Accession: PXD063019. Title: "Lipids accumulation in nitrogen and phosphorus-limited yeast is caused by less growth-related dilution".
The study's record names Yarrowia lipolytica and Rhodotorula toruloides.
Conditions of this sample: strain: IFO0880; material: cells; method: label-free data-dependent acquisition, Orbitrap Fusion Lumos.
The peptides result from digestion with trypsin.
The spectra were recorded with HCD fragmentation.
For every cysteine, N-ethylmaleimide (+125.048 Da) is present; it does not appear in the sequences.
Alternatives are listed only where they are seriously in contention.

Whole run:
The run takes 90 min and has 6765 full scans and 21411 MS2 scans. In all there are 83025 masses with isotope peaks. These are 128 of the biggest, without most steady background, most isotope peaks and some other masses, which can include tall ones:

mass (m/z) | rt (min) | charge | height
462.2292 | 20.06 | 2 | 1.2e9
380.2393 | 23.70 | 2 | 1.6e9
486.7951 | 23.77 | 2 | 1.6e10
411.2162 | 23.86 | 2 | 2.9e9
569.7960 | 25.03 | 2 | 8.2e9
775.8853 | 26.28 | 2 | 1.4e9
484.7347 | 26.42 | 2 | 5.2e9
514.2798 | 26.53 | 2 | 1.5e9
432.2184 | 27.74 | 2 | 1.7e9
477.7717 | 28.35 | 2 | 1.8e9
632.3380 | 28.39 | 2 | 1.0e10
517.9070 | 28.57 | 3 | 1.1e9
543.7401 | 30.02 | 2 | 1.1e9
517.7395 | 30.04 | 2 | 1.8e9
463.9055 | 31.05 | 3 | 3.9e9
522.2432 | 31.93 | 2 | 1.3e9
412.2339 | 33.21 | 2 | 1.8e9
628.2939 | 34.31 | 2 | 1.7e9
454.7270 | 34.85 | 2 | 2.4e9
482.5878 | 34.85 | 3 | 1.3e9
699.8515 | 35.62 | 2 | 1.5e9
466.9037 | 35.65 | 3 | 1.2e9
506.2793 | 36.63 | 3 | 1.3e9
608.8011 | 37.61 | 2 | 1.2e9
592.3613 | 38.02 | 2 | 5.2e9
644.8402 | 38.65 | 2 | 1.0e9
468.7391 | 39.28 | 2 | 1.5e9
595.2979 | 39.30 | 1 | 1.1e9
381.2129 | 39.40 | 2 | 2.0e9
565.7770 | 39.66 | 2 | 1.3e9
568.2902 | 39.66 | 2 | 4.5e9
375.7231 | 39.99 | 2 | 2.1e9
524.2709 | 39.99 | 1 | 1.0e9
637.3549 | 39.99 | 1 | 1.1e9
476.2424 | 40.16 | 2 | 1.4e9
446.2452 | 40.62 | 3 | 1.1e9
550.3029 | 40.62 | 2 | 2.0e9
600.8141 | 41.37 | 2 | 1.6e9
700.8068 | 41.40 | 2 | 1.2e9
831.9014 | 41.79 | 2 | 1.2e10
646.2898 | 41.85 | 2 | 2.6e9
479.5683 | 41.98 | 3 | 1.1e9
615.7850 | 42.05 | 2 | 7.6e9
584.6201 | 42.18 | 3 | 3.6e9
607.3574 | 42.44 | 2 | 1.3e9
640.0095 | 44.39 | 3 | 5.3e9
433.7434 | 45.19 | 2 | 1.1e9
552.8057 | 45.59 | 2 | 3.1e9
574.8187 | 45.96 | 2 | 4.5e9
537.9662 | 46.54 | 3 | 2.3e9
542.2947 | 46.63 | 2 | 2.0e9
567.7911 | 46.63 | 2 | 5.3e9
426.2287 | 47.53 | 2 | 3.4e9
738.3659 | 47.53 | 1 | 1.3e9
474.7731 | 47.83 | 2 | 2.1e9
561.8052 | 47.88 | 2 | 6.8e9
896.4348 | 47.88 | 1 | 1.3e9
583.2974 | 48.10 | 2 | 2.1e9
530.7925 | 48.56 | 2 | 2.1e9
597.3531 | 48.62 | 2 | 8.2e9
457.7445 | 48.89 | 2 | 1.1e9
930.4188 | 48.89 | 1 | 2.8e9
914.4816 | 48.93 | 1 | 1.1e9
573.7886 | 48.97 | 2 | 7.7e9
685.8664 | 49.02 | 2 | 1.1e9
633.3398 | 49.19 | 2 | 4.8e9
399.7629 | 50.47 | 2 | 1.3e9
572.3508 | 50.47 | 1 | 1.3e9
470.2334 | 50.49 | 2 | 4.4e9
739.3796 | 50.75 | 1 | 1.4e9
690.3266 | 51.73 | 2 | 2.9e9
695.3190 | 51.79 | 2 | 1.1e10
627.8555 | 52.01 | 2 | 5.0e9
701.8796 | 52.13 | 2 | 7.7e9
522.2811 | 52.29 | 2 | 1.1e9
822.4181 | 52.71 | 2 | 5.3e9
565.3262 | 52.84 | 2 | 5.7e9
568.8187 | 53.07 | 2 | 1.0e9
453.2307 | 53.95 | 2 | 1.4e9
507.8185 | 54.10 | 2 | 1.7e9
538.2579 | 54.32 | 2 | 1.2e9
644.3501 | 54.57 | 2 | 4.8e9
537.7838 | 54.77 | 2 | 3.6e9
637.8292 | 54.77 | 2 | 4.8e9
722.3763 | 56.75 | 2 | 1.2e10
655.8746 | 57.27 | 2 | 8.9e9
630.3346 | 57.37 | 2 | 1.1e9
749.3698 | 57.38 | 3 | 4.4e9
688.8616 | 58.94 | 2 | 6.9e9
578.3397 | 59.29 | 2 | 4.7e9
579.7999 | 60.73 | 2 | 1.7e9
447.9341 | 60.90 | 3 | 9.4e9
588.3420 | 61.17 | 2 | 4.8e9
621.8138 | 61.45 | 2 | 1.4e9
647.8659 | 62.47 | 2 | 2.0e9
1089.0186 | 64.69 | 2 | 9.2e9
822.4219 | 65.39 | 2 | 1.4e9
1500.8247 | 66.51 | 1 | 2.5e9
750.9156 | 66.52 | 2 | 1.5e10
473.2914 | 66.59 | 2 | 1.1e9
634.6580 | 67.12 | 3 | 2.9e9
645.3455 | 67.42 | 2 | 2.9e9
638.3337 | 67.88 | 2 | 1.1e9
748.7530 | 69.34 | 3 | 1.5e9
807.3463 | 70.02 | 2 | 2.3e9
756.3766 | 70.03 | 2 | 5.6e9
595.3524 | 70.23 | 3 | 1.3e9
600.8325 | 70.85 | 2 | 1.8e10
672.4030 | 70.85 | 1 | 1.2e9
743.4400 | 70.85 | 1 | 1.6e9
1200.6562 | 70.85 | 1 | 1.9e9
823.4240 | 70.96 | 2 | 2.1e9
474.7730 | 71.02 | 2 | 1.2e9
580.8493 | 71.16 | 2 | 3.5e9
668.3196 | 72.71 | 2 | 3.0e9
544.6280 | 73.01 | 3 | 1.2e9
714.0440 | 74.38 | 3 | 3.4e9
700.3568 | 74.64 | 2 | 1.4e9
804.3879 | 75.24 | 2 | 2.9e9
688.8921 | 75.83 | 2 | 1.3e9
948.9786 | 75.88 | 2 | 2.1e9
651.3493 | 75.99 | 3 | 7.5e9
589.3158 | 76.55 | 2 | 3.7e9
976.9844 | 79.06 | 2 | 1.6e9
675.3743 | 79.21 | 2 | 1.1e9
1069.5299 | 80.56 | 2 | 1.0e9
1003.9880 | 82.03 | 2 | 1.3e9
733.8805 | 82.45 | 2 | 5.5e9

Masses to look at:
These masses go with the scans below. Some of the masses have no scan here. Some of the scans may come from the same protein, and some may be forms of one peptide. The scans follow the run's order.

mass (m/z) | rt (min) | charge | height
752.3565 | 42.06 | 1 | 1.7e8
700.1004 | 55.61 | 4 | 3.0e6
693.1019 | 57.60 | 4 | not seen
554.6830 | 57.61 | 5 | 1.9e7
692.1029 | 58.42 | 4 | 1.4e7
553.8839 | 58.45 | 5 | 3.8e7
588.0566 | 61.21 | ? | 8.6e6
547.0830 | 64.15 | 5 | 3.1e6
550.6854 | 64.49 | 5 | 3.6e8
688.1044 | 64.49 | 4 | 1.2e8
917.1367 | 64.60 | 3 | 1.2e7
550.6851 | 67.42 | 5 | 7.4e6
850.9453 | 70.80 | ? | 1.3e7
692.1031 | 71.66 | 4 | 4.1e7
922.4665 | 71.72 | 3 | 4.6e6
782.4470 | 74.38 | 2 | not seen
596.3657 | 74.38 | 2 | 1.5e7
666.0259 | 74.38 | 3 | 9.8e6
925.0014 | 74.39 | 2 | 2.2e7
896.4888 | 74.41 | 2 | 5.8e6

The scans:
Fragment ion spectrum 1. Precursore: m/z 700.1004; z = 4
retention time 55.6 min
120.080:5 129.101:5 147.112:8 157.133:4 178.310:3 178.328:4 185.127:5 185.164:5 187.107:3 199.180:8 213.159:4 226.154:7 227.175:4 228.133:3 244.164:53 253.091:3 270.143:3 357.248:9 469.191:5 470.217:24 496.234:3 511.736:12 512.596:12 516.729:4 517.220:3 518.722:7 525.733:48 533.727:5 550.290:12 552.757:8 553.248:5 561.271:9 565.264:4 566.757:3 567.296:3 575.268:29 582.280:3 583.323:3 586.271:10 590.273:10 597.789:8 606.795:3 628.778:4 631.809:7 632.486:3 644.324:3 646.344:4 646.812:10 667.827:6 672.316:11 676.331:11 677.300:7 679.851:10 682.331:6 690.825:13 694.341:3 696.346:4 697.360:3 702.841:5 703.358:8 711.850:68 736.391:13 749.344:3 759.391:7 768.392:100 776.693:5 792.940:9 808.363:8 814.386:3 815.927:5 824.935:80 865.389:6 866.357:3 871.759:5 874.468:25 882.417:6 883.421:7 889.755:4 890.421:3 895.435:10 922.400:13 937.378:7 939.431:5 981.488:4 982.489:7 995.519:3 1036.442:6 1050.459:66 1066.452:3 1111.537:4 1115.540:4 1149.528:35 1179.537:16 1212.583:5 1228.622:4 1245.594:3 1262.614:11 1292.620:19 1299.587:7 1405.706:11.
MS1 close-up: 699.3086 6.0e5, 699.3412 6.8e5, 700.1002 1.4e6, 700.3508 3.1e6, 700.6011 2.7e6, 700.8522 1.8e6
Candidate sequences:
- IAENHGADGGQVLIAW[Dioxidation]GM[Oxidation]HGGHAIIPK [medium, 75%]
- IAENHGADGGQVLIAW[Dioxidation]GMHGGH[Oxidation]AIIPK [very low, 5%]
- IAENHGADGGQVLIAW[Dioxidation]GMH[Oxidation]GGHAIIPK [very low, 5%]
Localization is not certain.
From: Xylose reductase (FGENESH: predicted gene_11.74, A0A0K3CLY8)
Interpreted peaks (top candidate): y_1+ 147.112, y_2+ 244.164, y_3+ 357.248, y_11++ 567.296, y_12++ 676.331, y_13++ 711.850, y_14++ 768.392, y_14+++ 512.596, y_15++ 824.935, y_15+++ 550.290, y_16++ 874.468, y_19++ 995.519, y_25+++ 871.759, y_26+++ 895.435, b_2+ 185.127, b_8+ 808.363, b_10+ 922.400, b_11+ 1050.459, b_11++ 525.733, b_12+ 1149.528, b_12++ 575.268, b_13+ 1262.614, b_13++ 631.809, b_23+++ 776.693, b_24+++ 814.386, y_1-H2O+ 129.101, y_2-H2O+ 226.154, y_13-CH4SO++ 679.851, y_14-CH4SO++ 736.391, y_15-CH4SO++ 792.940, b_11-H2O++ 516.729, b_11-NH3++ 517.220, b_12-NH3++ 566.757, b_13-NH3+ 1245.594, a_2+ 157.133, int. VL-CO 185.164, int. LI-CO 199.180, int. VL 213.159, int. LI 227.175, int. QV 228.133

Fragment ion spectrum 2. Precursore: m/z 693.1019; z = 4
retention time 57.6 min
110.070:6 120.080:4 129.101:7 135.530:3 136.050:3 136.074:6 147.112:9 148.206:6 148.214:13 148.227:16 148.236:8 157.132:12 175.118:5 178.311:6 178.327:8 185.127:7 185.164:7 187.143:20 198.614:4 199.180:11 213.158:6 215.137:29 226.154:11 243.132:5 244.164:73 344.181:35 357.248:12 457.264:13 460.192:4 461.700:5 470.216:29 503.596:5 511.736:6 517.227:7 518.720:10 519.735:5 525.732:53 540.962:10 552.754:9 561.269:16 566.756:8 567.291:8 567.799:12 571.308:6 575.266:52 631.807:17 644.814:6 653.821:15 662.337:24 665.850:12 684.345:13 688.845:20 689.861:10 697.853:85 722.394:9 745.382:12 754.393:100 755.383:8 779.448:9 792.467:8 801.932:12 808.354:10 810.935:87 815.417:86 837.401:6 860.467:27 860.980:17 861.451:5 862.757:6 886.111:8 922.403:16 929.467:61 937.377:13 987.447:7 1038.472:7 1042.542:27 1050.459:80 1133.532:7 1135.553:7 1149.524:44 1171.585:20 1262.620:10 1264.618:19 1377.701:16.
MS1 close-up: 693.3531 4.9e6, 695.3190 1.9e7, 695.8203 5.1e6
Candidate sequences:
- IAENHGADGGQVLIAW[Trp->Kynurenin]GM[Oxidation]HGGHAIIPK [medium, 80%]
- IAENHGADGGQVLIAW[Trp->Kynurenin]GMH[Oxidation]GGHAIIPK [very low, 10%]
Localization is not certain.
From: Xylose reductase (FGENESH: predicted gene_11.74, A0A0K3CLY8)
Interpreted peaks (top candidate): y_1+ 147.112, y_2+ 244.164, y_3+ 357.248, y_8+ 792.467, y_11++ 567.291, y_12++ 662.337, y_13++ 697.853, y_14++ 754.393, y_15++ 810.935, y_15+++ 540.962, y_16++ 860.467, y_23++ 1171.585, y_26+++ 886.111, b_2+ 185.127, b_8+ 808.354, b_10+ 922.403, b_10++ 461.700, b_11+ 1050.459, b_11++ 525.732, b_12+ 1149.524, b_12++ 575.266, b_13+ 1262.620, b_13++ 631.807, y_1-H2O+ 129.101, y_2-H2O+ 226.154, y_12-NH3++ 653.821, y_13-CH4SO++ 665.850, y_14-CH4SO++ 722.394, b_11-NH3++ 517.227, b_12-NH3++ 566.756, a_2+ 157.132, precursor-NH3++++ 688.845, int. VL-CO 185.164, int. VL 213.158, imm(H) 110.070

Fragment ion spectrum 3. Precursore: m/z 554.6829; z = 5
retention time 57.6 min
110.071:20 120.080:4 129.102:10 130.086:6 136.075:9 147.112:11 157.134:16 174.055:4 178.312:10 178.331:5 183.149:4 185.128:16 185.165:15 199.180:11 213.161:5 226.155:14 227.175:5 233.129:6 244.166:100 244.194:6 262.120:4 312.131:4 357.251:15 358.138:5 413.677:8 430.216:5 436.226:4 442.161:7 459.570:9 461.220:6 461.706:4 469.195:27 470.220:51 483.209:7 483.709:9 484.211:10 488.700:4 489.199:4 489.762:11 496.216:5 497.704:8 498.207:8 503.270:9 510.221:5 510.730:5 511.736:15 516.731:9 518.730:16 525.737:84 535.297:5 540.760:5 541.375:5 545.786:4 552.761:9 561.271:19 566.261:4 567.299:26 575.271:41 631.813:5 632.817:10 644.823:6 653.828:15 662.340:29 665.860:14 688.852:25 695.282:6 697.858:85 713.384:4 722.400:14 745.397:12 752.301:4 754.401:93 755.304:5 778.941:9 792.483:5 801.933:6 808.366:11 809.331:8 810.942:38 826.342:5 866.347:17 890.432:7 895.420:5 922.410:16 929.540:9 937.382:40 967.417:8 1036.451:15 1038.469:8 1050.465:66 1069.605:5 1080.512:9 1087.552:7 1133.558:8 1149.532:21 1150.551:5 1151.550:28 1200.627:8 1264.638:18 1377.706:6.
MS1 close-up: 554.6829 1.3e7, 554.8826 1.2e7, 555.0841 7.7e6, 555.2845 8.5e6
Candidate sequences:
- IAENHGADGGQVLIAW[Trp->Kynurenin]GM[Oxidation]HGGHAIIPK [fairly high, 90%]
From: Xylose reductase (FGENESH: predicted gene_11.74, A0A0K3CLY8)
Interpreted peaks: y_1+ 147.112, y_2+ 244.166, y_3+ 357.251, y_5+ 541.375, y_8+ 792.483, y_9+ 929.540, y_11++ 567.299, y_12++ 662.340, y_13++ 697.858, y_14++ 754.401, y_14+++ 503.270, y_15++ 810.942, b_2+ 185.128, b_8+ 808.366, b_10+ 922.410, b_10++ 461.706, b_11+ 1050.465, b_11++ 525.737, b_12+ 1149.532, b_12++ 575.271, b_13++ 631.813, b_23++ 1150.551, y_1-H2O+ 129.102, y_1-NH3+ 130.086, y_2-H2O+ 226.155, y_12-NH3++ 653.828, y_13-CH4SO++ 665.860, y_14-CH4SO++ 722.400, y_15-CH4SO++ 778.941, b_11-H2O++ 516.731, b_12-H2O++ 566.261, a_2+ 157.134, int. VL-CO 185.165, int. LI-CO 199.180, int. VL 213.161, int. LI 227.175, int. AW[Trp->Kynurenin] 262.120, int. DGGQ 358.138, imm(H) 110.071

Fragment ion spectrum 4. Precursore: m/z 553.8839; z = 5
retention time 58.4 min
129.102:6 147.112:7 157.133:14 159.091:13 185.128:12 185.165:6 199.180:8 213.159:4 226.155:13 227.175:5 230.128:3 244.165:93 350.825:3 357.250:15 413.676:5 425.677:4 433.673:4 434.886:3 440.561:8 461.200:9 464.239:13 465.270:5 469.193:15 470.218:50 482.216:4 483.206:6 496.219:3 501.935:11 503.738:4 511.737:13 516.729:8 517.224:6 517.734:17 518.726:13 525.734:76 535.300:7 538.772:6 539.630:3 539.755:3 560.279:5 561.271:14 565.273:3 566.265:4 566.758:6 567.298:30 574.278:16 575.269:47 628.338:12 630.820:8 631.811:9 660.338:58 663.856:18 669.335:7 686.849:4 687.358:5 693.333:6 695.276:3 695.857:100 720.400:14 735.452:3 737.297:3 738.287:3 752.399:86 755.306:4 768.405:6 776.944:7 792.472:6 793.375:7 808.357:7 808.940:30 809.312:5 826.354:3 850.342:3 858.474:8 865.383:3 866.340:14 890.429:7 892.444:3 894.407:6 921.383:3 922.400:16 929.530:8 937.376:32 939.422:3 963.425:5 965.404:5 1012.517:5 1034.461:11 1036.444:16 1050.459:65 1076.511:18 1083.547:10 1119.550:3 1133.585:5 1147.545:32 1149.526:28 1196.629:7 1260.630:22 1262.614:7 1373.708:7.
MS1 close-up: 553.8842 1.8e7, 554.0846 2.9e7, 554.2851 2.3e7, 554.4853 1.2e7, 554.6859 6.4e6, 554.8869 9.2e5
Compared with scan 3, the neutral mass is about 3.99 Da lighter. Recurring here: scan 3's b_12++, b_13++, y_1+, y_2+, y_3+, y_8+, y_9+ and y_11++. Shifted by that mass, divided by the ion's charge: scan 3's y_12++ to 660.338, y_13++ to 695.857, y_14++ to 752.399, y_14+++ to 501.935, y_15++ to 808.940.
Candidate sequences:
- IAENHGADGGQVLIAWGM[Oxidation]HGGHAIIPK [high, 99%]
From: Xylose reductase (FGENESH: predicted gene_11.74, A0A0K3CLY8)
Interpreted peaks: y_1+ 147.112, y_2+ 244.165, y_3+ 357.250, y_7+ 735.452, y_8+ 792.472, y_9+ 929.530, y_9++ 465.270, y_11+ 1133.585, y_11++ 567.298, y_12++ 660.338, y_12+++ 440.561, y_13++ 695.857, y_13+++ 464.239, y_14++ 752.399, y_14+++ 501.935, y_15++ 808.940, y_15+++ 539.630, y_16++ 858.474, b_2+ 185.128, b_5+ 565.273, b_7+ 693.333, b_8+ 808.357, b_9+ 865.383, b_10+ 922.400, b_11+ 1050.459, b_11++ 525.734, b_12+ 1149.526, b_12++ 575.269, b_13+ 1262.614, b_13++ 631.811, y_1-H2O+ 129.102, y_2-H2O+ 226.155, y_11-CH4SO++ 535.300, y_12-CH4SO++ 628.338, y_13-CH4SO++ 663.856, y_14-CH4SO++ 720.400, y_15-CH4SO++ 776.944, b_11-H2O++ 516.729, b_11-NH3++ 517.224, b_12-H2O++ 566.265, b_12-NH3++ 566.758, a_2+ 157.133, a_10+ 894.407, int. VL-CO 185.165, int. LI-CO 199.180, int. VL 213.159, int. LI 227.175, imm(W) 159.091

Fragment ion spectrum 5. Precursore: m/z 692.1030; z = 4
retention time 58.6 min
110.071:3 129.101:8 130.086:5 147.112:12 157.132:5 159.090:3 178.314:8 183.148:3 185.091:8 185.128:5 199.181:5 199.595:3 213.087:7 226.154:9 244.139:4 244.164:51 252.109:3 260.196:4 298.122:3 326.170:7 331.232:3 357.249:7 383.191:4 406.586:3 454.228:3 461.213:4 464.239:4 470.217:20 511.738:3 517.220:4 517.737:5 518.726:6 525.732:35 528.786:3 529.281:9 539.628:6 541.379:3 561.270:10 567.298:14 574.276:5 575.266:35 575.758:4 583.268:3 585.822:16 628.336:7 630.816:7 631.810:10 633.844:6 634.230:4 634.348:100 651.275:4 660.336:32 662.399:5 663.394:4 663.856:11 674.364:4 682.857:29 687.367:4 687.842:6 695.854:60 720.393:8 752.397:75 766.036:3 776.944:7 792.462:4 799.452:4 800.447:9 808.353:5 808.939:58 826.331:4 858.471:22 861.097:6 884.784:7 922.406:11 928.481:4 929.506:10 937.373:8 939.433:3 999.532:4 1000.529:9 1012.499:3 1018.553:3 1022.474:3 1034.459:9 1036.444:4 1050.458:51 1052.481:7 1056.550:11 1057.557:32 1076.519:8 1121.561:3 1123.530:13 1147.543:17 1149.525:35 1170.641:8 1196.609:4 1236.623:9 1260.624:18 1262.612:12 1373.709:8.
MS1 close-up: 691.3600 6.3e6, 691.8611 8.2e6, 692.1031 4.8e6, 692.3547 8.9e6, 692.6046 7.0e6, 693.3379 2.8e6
The same neutral mass as scan 4, at another charge and at about the same time. Recurring here: that scan's y_11++, y_12++, y_13++, y_13+++, y_14++, y_15++, y_15+++ and y_16++.
Candidate sequences:
- IAENHGADGGQVLIAWGM[Oxidation]HGGHAIIPK [high, 99%]
From: Xylose reductase (FGENESH: predicted gene_11.74, A0A0K3CLY8)
Interpreted peaks: y_1+ 147.112, y_2+ 244.164, y_3+ 357.249, y_11++ 567.298, y_12++ 660.336, y_13++ 695.854, y_13+++ 464.239, y_14++ 752.397, y_15++ 808.939, y_15+++ 539.628, y_16++ 858.471, y_18+++ 634.348, y_25+++ 861.097, b_2+ 185.128, b_8+ 808.353, b_10+ 922.406, b_11+ 1050.458, b_11++ 525.732, b_12+ 1149.525, b_12++ 575.266, b_13+ 1262.612, b_13++ 631.810, y_1-H2O+ 129.101, y_1-NH3+ 130.086, y_2-H2O+ 226.154, y_12-CH4SO++ 628.336, y_13-CH4SO++ 663.856, y_14-CH4SO++ 720.393, y_15-CH4SO++ 776.944, b_11-NH3++ 517.220, a_2+ 157.132, precursor-NH3++++ 687.842, int. NH 252.109, imm(H) 110.071, imm(W) 159.090
Another precursor seems to contribute: DPLGAEHMSLALK/2 at m/z 691.36, with b_2+ 213.087, y_2+ 260.196, b_3+ 326.170, y_3+ 331.232, b_4+ 383.191, b_5+ 454.228, b_6+ 583.268, y_7+ 799.452, y_9+ 999.532, y_10+ 1056.550

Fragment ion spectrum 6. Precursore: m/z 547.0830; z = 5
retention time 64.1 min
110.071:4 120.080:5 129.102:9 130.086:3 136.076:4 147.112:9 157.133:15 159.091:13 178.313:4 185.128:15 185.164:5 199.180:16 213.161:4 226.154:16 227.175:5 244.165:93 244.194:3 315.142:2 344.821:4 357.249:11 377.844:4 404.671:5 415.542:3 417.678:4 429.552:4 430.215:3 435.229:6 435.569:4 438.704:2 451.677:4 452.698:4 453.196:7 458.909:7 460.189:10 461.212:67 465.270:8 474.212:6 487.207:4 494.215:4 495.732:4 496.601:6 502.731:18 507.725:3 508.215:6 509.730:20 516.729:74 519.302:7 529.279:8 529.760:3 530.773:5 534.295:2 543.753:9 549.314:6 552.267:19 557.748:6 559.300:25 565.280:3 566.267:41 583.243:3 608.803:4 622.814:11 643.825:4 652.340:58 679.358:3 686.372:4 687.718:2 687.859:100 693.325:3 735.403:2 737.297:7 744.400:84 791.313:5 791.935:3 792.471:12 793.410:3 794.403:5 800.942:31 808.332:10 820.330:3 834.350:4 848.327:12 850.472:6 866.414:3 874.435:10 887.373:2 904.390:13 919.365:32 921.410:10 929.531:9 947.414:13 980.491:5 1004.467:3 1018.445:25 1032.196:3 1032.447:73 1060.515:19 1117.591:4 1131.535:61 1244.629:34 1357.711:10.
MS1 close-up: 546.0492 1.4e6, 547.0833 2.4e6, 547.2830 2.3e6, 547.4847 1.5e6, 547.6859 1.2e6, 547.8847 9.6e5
Against scan 5, the neutral mass is about 34.00 Da lighter. Shared peaks include scan 5's b_2+, y_1+, y_2+ and y_3+.
Candidate sequences:
- IAENHGAD[Dehydrated]GGQVLIAWGMHGGHAIIPK [medium, 80%]
- another sequence or form [very low, 20%]
From: Xylose reductase (FGENESH: predicted gene_11.74, A0A0K3CLY8), if the peptide is right
Interpreted peaks: y_1+ 147.112, y_2+ 244.165, y_3+ 357.249, y_8+ 792.471, y_9+ 929.531, y_9++ 465.270, y_11+ 1117.591, y_11++ 559.300, y_12++ 652.340, y_12+++ 435.229, y_13++ 687.859, y_13+++ 458.909, y_14++ 744.400, y_14+++ 496.601, y_15++ 800.942, y_15+++ 534.295, y_16++ 850.472, b_2+ 185.128, b_5+ 565.280, b_7+ 693.325, b_10+ 904.390, b_10++ 452.698, b_11+ 1032.447, b_11++ 516.729, b_12++ 566.267, b_25++ 1244.629, y_1-H2O+ 129.102, y_1-NH3+ 130.086, y_2-H2O+ 226.154, y_12-NH3++ 643.825, b_10-NH3+ 887.373, b_11-H2O++ 507.725, b_11-NH3++ 508.215, b_12-NH3++ 557.748, a_2+ 157.133, int. VL-CO 185.164, int. LI-CO 199.180, int. VL 213.161, int. LI 227.175, imm(H) 110.071, imm(W) 159.091

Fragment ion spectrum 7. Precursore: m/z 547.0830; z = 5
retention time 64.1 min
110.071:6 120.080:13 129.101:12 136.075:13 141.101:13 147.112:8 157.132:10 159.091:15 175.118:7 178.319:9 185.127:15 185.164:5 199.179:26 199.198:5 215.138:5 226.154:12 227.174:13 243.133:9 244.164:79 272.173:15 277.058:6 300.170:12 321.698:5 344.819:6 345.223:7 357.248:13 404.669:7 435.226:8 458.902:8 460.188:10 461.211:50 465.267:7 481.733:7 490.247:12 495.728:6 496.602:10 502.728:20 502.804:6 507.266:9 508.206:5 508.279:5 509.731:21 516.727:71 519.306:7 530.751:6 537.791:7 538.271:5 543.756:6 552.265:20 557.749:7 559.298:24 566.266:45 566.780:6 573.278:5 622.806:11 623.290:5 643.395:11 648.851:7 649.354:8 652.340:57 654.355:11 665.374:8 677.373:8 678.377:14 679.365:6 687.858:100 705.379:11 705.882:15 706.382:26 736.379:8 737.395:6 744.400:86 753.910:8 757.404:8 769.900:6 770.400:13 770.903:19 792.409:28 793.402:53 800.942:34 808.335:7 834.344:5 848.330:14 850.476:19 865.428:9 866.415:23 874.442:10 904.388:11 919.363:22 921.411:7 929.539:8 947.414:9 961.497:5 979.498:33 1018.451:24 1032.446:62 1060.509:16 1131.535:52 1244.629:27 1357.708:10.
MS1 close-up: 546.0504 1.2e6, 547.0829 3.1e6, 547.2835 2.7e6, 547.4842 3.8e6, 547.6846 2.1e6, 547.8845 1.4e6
Candidate sequences:
- IAENHGAD[Dehydrated]GGQVLIAWGMHGGHAIIPK [very low, 25%]
- IAE[Dehydrated]NHGADGGQVLIAWGMHGGHAIIPK [very low, 15%]
- another sequence or form [low, 60%]
Localization is not certain.
From: Xylose reductase (FGENESH: predicted gene_11.74, A0A0K3CLY8), if the peptide is right
Interpreted peaks (top candidate): y_1+ 147.112, y_2+ 244.164, y_3+ 357.248, y_9+ 929.539, y_9++ 465.267, y_11++ 559.298, y_12++ 652.340, y_12+++ 435.226, y_13++ 687.858, y_13+++ 458.902, y_14++ 744.400, y_14+++ 496.602, y_15++ 800.942, y_16++ 850.476, b_2+ 185.127, b_10+ 904.388, b_11+ 1032.446, b_11++ 516.727, b_12+ 1131.535, b_12++ 566.266, b_13++ 622.806, b_14+ 1357.708, b_25++ 1244.629, y_1-H2O+ 129.101, y_2-H2O+ 226.154, b_11-NH3++ 508.206, b_12-NH3++ 557.749, a_2+ 157.132, int. LI-CO 199.179, int. LI 227.174, imm(H) 110.071, imm(W) 159.091

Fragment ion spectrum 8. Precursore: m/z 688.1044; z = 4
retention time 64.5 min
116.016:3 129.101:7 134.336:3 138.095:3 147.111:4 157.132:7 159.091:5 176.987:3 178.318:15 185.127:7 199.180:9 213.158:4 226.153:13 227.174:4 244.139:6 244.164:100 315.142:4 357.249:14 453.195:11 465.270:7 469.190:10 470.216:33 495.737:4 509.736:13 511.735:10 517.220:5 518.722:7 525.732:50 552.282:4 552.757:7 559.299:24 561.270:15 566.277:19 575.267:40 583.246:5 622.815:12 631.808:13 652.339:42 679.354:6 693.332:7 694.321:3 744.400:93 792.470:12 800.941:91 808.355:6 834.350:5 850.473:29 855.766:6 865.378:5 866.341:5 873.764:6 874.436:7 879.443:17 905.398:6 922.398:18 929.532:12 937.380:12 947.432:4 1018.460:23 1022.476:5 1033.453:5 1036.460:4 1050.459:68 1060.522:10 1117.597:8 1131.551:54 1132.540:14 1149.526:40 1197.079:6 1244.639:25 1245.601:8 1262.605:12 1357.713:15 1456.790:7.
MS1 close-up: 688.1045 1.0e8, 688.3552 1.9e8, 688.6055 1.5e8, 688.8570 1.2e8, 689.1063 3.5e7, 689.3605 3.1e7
Relative to scan 5, the neutral mass is about 15.99 Da lighter. Shared peaks include scan 5's b_11++, b_12+, b_12++, b_13+, b_13++, y_1+, y_2+ and y_3+. Shifted by that mass, divided by the ion's charge: that scan's y_11++ to 559.299, y_12++ to 652.339, y_14++ to 744.400, y_15++ to 800.941, y_16++ to 850.473.
Candidate sequences:
- IAENHGADGGQVLIAWGMHGGHAIIPK [high, 99%]
From: Xylose reductase (FGENESH: predicted gene_11.74, A0A0K3CLY8)
Interpreted peaks: y_1+ 147.111, y_2+ 244.164, y_3+ 357.249, y_8+ 792.470, y_9+ 929.532, y_9++ 465.270, y_11+ 1117.597, y_11++ 559.299, y_12++ 652.339, y_14++ 744.400, y_15++ 800.941, y_16++ 850.473, y_25+++ 855.766, y_26+++ 879.443, b_2+ 185.127, b_7+ 693.332, b_8+ 808.355, b_9+ 865.378, b_10+ 922.398, b_11+ 1050.459, b_11++ 525.732, b_12+ 1149.526, b_12++ 575.267, b_13+ 1262.605, b_13++ 631.808, b_24++ 1197.079, y_1-H2O+ 129.101, y_2-H2O+ 226.153, b_10-NH3++ 453.195, b_11-NH3++ 517.220, a_2+ 157.132, int. LI-CO 199.180, int. VL 213.158, int. LI 227.174, int. AWG 315.142, imm(W) 159.091

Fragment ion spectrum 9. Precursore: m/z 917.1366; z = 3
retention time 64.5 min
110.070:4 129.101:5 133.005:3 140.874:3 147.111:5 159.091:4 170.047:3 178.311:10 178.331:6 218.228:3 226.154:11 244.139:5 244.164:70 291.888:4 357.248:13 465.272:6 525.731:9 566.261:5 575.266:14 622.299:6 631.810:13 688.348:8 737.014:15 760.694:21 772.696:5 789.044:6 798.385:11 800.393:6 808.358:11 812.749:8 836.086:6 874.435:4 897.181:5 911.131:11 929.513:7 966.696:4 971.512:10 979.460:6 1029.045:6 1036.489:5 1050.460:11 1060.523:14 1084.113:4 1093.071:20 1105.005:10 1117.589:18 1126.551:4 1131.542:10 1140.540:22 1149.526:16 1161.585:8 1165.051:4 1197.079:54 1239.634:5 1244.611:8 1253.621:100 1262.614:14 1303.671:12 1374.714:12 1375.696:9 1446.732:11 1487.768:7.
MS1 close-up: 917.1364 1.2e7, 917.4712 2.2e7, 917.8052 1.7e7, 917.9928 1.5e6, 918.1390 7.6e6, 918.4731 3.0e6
Same neutral mass as scan 8, in a different charge state and at about the same time. Shared peaks include that scan's b_13++, b_24++, y_1+, y_2+, y_3+, y_9+, y_9++ and y_11+.
Candidate sequences:
- IAENHGADGGQVLIAWGMHGGHAIIPK [high, 99%]
From: Xylose reductase (FGENESH: predicted gene_11.74, A0A0K3CLY8)
Interpreted peaks: y_1+ 147.111, y_2+ 244.164, y_3+ 357.248, y_9+ 929.513, y_9++ 465.272, y_11+ 1117.589, y_12+ 1303.671, y_13+ 1374.714, y_14+ 1487.768, y_19++ 971.512, y_20++ 1029.045, y_22++ 1093.071, y_23++ 1161.585, y_24+++ 812.749, b_6+ 622.299, b_8+ 808.358, b_11+ 1050.460, b_11++ 525.731, b_12+ 1149.526, b_12++ 575.266, b_13+ 1262.614, b_13++ 631.810, b_14+ 1375.696, b_14++ 688.348, b_15+ 1446.732, b_19++ 979.460, b_21++ 1036.489, b_22++ 1105.005, b_23++ 1140.540, b_24++ 1197.079, b_25++ 1253.621, y_1-H2O+ 129.101, y_2-H2O+ 226.154, b_12-H2O++ 566.261, b_13-H2O+ 1244.611, b_23-H2O++ 1131.542, precursor-H2O+++ 911.131, imm(H) 110.070, imm(W) 159.091

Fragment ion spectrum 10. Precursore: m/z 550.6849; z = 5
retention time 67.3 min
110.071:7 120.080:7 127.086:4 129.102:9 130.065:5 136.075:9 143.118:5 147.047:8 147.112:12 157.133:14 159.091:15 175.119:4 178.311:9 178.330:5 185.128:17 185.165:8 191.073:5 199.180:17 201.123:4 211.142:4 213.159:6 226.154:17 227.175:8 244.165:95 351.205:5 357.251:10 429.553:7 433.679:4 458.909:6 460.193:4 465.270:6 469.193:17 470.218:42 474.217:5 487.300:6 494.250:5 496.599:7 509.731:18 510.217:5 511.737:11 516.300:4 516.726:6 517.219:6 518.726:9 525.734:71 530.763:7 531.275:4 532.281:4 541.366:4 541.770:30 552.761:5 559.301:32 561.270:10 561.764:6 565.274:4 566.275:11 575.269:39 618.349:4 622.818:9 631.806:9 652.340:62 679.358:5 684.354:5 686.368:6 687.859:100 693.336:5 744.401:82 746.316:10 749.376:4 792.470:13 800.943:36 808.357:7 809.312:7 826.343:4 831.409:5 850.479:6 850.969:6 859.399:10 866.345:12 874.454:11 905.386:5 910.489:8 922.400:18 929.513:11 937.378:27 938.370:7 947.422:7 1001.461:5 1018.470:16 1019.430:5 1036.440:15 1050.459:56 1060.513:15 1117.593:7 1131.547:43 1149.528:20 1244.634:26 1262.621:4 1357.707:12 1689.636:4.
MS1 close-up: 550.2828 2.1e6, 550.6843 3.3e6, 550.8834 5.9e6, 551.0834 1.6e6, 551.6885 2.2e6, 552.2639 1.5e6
Same neutral mass as scan 9, in a different charge state, but 3 min later. The peaks in common include scan 9's b_12++, b_13+, b_13++, y_1+, y_2+, y_3+, y_9++ and y_11+.
Candidate sequences:
- IAENHGADGGQVLIAWGMHGGHAIIPK [high, 99%]
From: Xylose reductase (FGENESH: predicted gene_11.74, A0A0K3CLY8)
Interpreted peaks: y_1+ 147.112, y_2+ 244.165, y_3+ 357.251, y_5+ 541.366, y_8+ 792.470, y_9++ 465.270, y_11+ 1117.593, y_11++ 559.301, y_12++ 652.340, y_13++ 687.859, y_13+++ 458.909, y_14++ 744.401, y_14+++ 496.599, y_15++ 800.943, y_16++ 850.479, y_20+++ 686.368, b_2+ 185.128, b_5+ 565.274, b_7+ 693.336, b_8+ 808.357, b_10+ 922.400, b_11+ 1050.459, b_11++ 525.734, b_12+ 1149.528, b_12++ 575.269, b_13+ 1262.621, b_13++ 631.806, y_1-H2O+ 129.102, y_2-H2O+ 226.154, b_10-NH3+ 905.386, b_11-H2O++ 516.726, b_11-NH3++ 517.219, b_23-H2O++ 1131.547, a_2+ 157.133, int. VL-CO 185.165, int. LI-CO 199.180, int. IP 211.142, int. VL 213.159, int. LI 227.175, imm(H) 110.071, imm(W) 159.091

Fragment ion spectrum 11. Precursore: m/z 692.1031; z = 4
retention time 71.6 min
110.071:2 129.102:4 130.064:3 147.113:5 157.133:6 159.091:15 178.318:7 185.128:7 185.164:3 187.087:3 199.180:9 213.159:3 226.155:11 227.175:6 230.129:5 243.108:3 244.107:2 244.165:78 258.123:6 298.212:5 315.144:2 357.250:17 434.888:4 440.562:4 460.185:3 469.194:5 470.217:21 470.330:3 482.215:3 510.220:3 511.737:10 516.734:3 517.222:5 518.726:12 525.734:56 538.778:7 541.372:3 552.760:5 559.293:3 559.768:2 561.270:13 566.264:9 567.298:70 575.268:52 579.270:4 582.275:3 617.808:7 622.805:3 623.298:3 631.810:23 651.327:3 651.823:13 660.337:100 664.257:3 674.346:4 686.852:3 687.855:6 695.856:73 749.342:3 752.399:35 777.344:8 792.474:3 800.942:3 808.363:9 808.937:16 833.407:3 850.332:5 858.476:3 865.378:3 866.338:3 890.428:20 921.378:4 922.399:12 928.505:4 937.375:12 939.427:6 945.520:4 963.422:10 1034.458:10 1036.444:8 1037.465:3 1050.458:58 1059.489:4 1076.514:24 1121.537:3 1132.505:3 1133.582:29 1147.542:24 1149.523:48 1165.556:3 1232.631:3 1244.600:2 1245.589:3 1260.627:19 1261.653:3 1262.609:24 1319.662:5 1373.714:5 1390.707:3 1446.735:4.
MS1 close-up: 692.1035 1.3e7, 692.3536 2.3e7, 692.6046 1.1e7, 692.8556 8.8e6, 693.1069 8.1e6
Same neutral mass as scan 4, at another charge, but 13 min later. Shared peaks include scan 4's y_11+, y_11++, y_12++, y_12+++, y_13++, y_14++, y_15++ and y_16++.
Candidate sequences:
- IAENHGADGGQVLIAWGM[Oxidation]HGGHAIIPK [high, 99%]
From: Xylose reductase (FGENESH: predicted gene_11.74, A0A0K3CLY8)
Interpreted peaks: y_1+ 147.113, y_2+ 244.165, y_3+ 357.250, y_4+ 470.330, y_5+ 541.372, y_8+ 792.474, y_11+ 1133.582, y_11++ 567.298, y_12+ 1319.662, y_12++ 660.337, y_12+++ 440.562, y_13+ 1390.707, y_13++ 695.856, y_14++ 752.399, y_15++ 808.937, y_16++ 858.476, b_2+ 185.128, b_8+ 808.363, b_9+ 865.378, b_10+ 922.399, b_11+ 1050.458, b_11++ 525.734, b_12+ 1149.523, b_12++ 575.268, b_13+ 1262.609, b_13++ 631.810, b_15+ 1446.735, y_1-H2O+ 129.102, y_2-H2O+ 226.155, y_12-NH3++ 651.823, b_11-H2O++ 516.734, b_11-NH3++ 517.222, b_12-NH3+ 1132.505, b_12-H2O++ 566.264, b_13-H2O+ 1244.600, b_13-NH3+ 1245.589, b_13-H2O++ 622.805, b_13-NH3++ 623.298, a_2+ 157.133, a_12+ 1121.537, precursor-NH3++++ 687.855, int. VL-CO 185.164, int. LI-CO 199.180, int. VL 213.159, int. LI 227.175, int. AW-CO 230.129, int. GGQ 243.108, int. WG 244.107, int. AW 258.123, int. LIA 298.212, int. AWG 315.144, imm(H) 110.071, imm(W) 159.091

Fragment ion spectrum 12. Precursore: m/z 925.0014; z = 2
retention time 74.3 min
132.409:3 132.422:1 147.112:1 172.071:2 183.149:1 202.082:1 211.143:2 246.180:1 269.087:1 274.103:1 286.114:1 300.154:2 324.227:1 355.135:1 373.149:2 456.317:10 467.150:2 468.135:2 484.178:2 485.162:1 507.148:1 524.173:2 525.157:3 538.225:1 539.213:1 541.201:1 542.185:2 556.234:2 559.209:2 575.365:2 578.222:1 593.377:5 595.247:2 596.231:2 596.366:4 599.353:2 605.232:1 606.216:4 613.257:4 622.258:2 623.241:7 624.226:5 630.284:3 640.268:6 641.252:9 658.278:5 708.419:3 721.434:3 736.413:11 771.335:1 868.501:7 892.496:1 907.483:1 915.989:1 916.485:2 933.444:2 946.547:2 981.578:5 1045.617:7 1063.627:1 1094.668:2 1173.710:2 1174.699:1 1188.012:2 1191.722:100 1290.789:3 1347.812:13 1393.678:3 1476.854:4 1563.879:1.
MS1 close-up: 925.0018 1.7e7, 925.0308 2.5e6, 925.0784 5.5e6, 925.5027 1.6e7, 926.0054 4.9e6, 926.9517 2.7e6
Candidate sequences:
- GNNSEGVPLLFQHPIVK [high, 99%]
From: Xylose reductase (FGENESH: predicted gene_11.74, A0A0K3CLY8)
Interpreted peaks: y_1+ 147.112, y_2+ 246.180, y_4+ 456.317, y_5+ 593.377, y_6+ 721.434, y_7+ 868.501, y_8+ 981.578, y_9+ 1094.668, y_10+ 1191.722, y_10++ 596.366, y_11+ 1290.789, y_12+ 1347.812, y_13+ 1476.854, y_14+ 1563.879, b_2+ 172.071, b_3+ 286.114, b_4+ 373.149, b_6+ 559.209, b_7+ 658.278, b_13+ 1393.678, y_10-NH3+ 1174.699, b_3-NH3+ 269.087, b_4-H2O+ 355.135, b_5-H2O+ 484.178, b_5-NH3+ 485.162, b_6-H2O+ 541.201, b_6-NH3+ 542.185, b_7-H2O+ 640.268, b_7-NH3+ 641.252, a_7+ 630.284, precursor-H2O++ 915.989, precursor-NH3++ 916.485, int. PL-CO 183.149, int. NS 202.082, int. PL 211.143, int. SEG 274.103, int. PLL 324.227, int. PLLFQ 599.353, int. PLLFQH 736.413

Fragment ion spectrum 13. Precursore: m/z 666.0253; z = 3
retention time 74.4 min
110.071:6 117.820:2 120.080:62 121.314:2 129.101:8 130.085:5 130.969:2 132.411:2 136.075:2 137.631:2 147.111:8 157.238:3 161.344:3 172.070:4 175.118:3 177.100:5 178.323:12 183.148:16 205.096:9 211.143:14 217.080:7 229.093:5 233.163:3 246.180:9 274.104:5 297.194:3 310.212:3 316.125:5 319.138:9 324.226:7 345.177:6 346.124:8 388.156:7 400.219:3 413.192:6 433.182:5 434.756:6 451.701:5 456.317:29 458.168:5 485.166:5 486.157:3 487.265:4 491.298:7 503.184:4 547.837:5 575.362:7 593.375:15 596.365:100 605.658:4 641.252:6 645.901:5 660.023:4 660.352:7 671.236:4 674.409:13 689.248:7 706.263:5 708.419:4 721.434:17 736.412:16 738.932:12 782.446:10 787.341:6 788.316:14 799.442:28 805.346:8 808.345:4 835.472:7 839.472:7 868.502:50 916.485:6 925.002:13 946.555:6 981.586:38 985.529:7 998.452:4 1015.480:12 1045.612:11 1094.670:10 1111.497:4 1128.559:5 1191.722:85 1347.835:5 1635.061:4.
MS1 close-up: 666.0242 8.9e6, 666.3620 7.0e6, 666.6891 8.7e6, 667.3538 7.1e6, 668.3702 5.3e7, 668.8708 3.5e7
Against scan 12, the neutral mass is about 147.07 Da heavier. The two peak together, so the shorter may have broken off the longer in the ion source. Recurring here: scan 12's y_4+, y_5+, y_6+, y_7+, y_8+, y_9+, y_10+ and y_10++. Shifted by that mass: that scan's b_2+ to 319.138 (b_3+ here), b_3+ to 433.182 (b_4+ here), b_7+ to 805.346 (b_8+ here).
Candidate sequences:
- FGNNSEGVPLLFQHPIVK [high, 99%]
From: Xylose reductase (FGENESH: predicted gene_11.74, A0A0K3CLY8)
Interpreted peaks: y_1+ 147.111, y_2+ 246.180, y_4+ 456.317, y_5+ 593.375, y_5++ 297.194, y_6+ 721.434, y_7+ 868.502, y_7++ 434.756, y_8+ 981.586, y_8++ 491.298, y_9+ 1094.670, y_9++ 547.837, y_10+ 1191.722, y_10++ 596.365, y_11++ 645.901, y_12++ 674.409, y_13++ 738.932, y_14++ 782.446, y_15++ 839.472, y_17++ 925.002, b_2+ 205.096, b_3+ 319.138, b_4+ 433.182, b_8+ 805.346, b_10+ 1015.480, b_11+ 1128.559, y_1-H2O+ 129.101, y_1-NH3+ 130.085, b_5-NH3+ 503.184, b_7-NH3+ 689.248, b_8-H2O+ 787.341, b_8-NH3+ 788.316, b_10-NH3+ 998.452, b_17-H2O++ 916.485, a_2+ 177.100, precursor-H2O+++ 660.023, precursor-NH3+++ 660.352, int. GN 172.070, int. PL-CO 183.148, int. PL 211.143, int. SE 217.080, int. NN 229.093, int. SEG 274.104, int. VPL 310.212, int. NNS 316.125, int. PLL 324.226, int. FQH 413.192, int. PLLFQH 736.412, imm(H) 110.071, imm(F) 120.080

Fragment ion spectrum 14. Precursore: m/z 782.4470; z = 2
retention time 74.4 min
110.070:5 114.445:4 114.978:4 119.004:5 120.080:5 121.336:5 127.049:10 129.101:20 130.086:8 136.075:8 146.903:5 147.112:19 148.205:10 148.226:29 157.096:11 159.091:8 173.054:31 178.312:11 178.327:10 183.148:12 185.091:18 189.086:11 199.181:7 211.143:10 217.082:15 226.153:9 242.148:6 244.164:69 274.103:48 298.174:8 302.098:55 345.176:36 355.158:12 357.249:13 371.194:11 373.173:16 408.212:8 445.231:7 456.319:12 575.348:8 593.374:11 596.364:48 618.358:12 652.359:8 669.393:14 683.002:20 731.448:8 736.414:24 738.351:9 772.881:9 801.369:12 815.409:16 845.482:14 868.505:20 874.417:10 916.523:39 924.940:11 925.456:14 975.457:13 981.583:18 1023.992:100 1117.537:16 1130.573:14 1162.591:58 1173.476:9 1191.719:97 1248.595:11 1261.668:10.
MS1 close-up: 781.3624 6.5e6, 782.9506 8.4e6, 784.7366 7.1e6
Against scan 12, this peptide measures about 285.11 Da lighter. Shared peaks include that scan's y_1+, y_4+, y_5+, y_7+, y_8+, y_10+ and y_10++. Shifted by that mass: scan 12's b_6+ to 274.103 (b_3+ here), b_7+ to 373.173 (b_4+ here).
Candidate sequences:
- SEGVPLLFQHPIVK [high, 99%]
From: Xylose reductase (FGENESH: predicted gene_11.74, A0A0K3CLY8)
Interpreted peaks: y_1+ 147.112, y_4+ 456.319, y_5+ 593.374, y_7+ 868.505, y_8+ 981.583, y_10+ 1191.719, y_10++ 596.364, b_2+ 217.082, b_3+ 274.103, b_4+ 373.173, y_1-H2O+ 129.101, y_1-NH3+ 130.086, b_4-H2O+ 355.158, a_2+ 189.086, a_4+ 345.176, int. PLLFQH 736.414, imm(H) 110.070, imm(F) 120.080

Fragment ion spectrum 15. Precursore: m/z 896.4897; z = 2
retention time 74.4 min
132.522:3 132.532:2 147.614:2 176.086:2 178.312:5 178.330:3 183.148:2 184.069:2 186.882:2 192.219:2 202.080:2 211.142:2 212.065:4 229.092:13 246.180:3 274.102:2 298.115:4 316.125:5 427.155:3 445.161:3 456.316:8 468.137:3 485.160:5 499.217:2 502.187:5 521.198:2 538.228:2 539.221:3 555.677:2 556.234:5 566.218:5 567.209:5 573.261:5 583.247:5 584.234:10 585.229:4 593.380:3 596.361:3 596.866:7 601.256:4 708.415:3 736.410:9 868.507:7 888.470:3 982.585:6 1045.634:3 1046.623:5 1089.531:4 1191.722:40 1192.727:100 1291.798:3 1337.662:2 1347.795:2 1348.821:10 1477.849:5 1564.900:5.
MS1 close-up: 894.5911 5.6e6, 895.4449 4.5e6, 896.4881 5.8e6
Relative to scan 12, the neutral mass is about 57.02 Da lighter. The two peak together, so the shorter may have broken off the longer in the ion source. Shared peaks include scan 12's y_2+, y_4+, y_5+, y_7+, y_10+, y_10++ and y_12+. Moved by the same mass: scan 12's b_3+ to 229.092 (b_2+ here), b_4+ to 316.125 (b_3+ here), b_6+ to 502.187 (b_5+ here), b_7+ to 601.256 (b_6+ here).
Candidate sequences:
- NNSEGVPLLFQHPIVK [high, 99%]
From: Xylose reductase (FGENESH: predicted gene_11.74, A0A0K3CLY8)
Interpreted peaks: y_2+ 246.180, y_4+ 456.316, y_5+ 593.380, y_7+ 868.507, y_10+ 1191.722, y_10++ 596.361, y_12+ 1347.795, b_2+ 229.092, b_3+ 316.125, b_4+ 445.161, b_5+ 502.187, b_6+ 601.256, b_2-NH3+ 212.065, b_3-H2O+ 298.115, b_4-H2O+ 427.155, b_5-NH3+ 485.160, b_6-H2O+ 583.247, b_6-NH3+ 584.234, a_6+ 573.261, int. SEG 274.102, int. PLLFQH 736.410

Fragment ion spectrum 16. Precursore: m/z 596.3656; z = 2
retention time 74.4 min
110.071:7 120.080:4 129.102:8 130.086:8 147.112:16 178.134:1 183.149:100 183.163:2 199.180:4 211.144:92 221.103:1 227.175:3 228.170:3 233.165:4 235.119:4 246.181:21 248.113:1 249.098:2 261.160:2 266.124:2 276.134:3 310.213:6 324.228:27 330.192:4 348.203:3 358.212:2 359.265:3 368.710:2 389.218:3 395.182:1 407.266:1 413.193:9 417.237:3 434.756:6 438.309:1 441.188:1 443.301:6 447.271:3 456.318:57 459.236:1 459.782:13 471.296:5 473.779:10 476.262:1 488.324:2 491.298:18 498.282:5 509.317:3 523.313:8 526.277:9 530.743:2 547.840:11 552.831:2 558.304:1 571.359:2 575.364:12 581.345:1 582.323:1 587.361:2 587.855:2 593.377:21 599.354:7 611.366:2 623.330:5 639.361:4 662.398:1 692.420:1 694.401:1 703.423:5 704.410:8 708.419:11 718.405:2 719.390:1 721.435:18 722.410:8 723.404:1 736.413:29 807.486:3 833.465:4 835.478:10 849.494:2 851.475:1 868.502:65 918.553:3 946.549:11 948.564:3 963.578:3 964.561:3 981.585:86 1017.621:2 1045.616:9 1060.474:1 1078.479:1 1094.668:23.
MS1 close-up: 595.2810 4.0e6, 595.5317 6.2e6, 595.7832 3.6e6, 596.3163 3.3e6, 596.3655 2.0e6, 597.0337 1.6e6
Compared with scan 14, this peptide measures about 372.16 Da lighter. Recurring here: that scan's y_1+, y_4+, y_5+, y_7+ and y_8+.
Candidate sequences:
- PLLFQHPIVK [high, 99%]
From: Xylose reductase (FGENESH: predicted gene_11.74, A0A0K3CLY8)
Interpreted peaks: y_1+ 147.112, y_2+ 246.181, y_3+ 359.265, y_4+ 456.318, y_5+ 593.377, y_6+ 721.435, y_7+ 868.502, y_7++ 434.756, y_8+ 981.585, y_8++ 491.298, y_9+ 1094.668, y_9++ 547.840, b_2+ 211.144, b_3+ 324.228, b_4+ 471.296, b_5+ 599.354, b_6+ 736.413, b_6++ 368.710, b_7+ 833.465, b_7++ 417.237, b_8+ 946.549, b_8++ 473.779, b_9+ 1045.616, b_9++ 523.313, y_1-H2O+ 129.102, y_1-NH3+ 130.086, y_2-H2O+ 228.170, y_4-H2O+ 438.309, y_6-NH3+ 704.410, y_7-NH3+ 851.475, y_8-NH3+ 964.561, b_5-H2O+ 581.345, b_5-NH3+ 582.323, b_6-H2O+ 718.405, b_6-NH3+ 719.390, a_2+ 183.149, a_4+ 443.301, a_5+ 571.359, a_6+ 708.419, a_8+ 918.553, a_9+ 1017.621, precursor-H2O++ 587.361, precursor-NH3++ 587.855, int. LL-CO 199.180, int. LL 227.175, int. LF-CO 233.165, int. HP 235.119, int. LF 261.160, int. QH 266.124, int. FQ 276.134, int. PIV 310.213, int. HPI 348.203, int. LFQ 389.218, int. FQH 413.193, int. HPIV 447.271, int. QHPI 476.262, int. LFQH 526.277, imm(H) 110.071, imm(F) 120.080

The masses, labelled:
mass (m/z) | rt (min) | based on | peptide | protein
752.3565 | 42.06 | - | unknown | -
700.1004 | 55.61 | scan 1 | IAENHGADGGQVLIAW[Dioxidation]GM[Oxidation]HGGHAIIPK (site uncertain) | Xylose reductase (A0A0K3CLY8)
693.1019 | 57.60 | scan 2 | IAENHGADGGQVLIAW[Trp->Kynurenin]GM[Oxidation]HGGHAIIPK (site uncertain) | Xylose reductase (A0A0K3CLY8)
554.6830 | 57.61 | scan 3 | IAENHGADGGQVLIAW[Trp->Kynurenin]GM[Oxidation]HGGHAIIPK | Xylose reductase (A0A0K3CLY8)
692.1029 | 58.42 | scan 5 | IAENHGADGGQVLIAWGM[Oxidation]HGGHAIIPK | Xylose reductase (A0A0K3CLY8)
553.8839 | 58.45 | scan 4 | IAENHGADGGQVLIAWGM[Oxidation]HGGHAIIPK | Xylose reductase (A0A0K3CLY8)
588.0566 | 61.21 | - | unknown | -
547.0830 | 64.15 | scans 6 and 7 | IAENHGAD[Dehydrated]GGQVLIAWGMHGGHAIIPK (uncertain) | Xylose reductase (A0A0K3CLY8), if the peptide is right
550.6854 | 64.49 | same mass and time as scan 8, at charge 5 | IAENHGADGGQVLIAWGMHGGHAIIPK | Xylose reductase (A0A0K3CLY8)
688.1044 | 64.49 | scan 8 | IAENHGADGGQVLIAWGMHGGHAIIPK | Xylose reductase (A0A0K3CLY8)
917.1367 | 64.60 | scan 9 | IAENHGADGGQVLIAWGMHGGHAIIPK | Xylose reductase (A0A0K3CLY8)
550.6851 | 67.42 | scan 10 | IAENHGADGGQVLIAWGMHGGHAIIPK | Xylose reductase (A0A0K3CLY8)
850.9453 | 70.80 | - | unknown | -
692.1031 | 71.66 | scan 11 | IAENHGADGGQVLIAWGM[Oxidation]HGGHAIIPK | Xylose reductase (A0A0K3CLY8)
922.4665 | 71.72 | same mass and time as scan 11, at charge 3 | IAENHGADGGQVLIAWGM[Oxidation]HGGHAIIPK | Xylose reductase (A0A0K3CLY8)
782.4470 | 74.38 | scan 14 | SEGVPLLFQHPIVK | Xylose reductase (A0A0K3CLY8)
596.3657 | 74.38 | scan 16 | PLLFQHPIVK | Xylose reductase (A0A0K3CLY8)
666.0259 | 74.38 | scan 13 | FGNNSEGVPLLFQHPIVK | Xylose reductase (A0A0K3CLY8)
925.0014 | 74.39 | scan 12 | GNNSEGVPLLFQHPIVK | Xylose reductase (A0A0K3CLY8)
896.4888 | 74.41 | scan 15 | NNSEGVPLLFQHPIVK | Xylose reductase (A0A0K3CLY8)

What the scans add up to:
- Scans 1, 2, 3, 4, 5, 8, 9, 10, 11, 12, 13, 14, 15 and 16: 6 peptides of Xylose reductase (FGENESH: predicted gene_11.74, A0A0K3CLY8). These scans cover residues 216-233 and 235-261 of its 326 residues. Scans 6 and 7 may belong here too.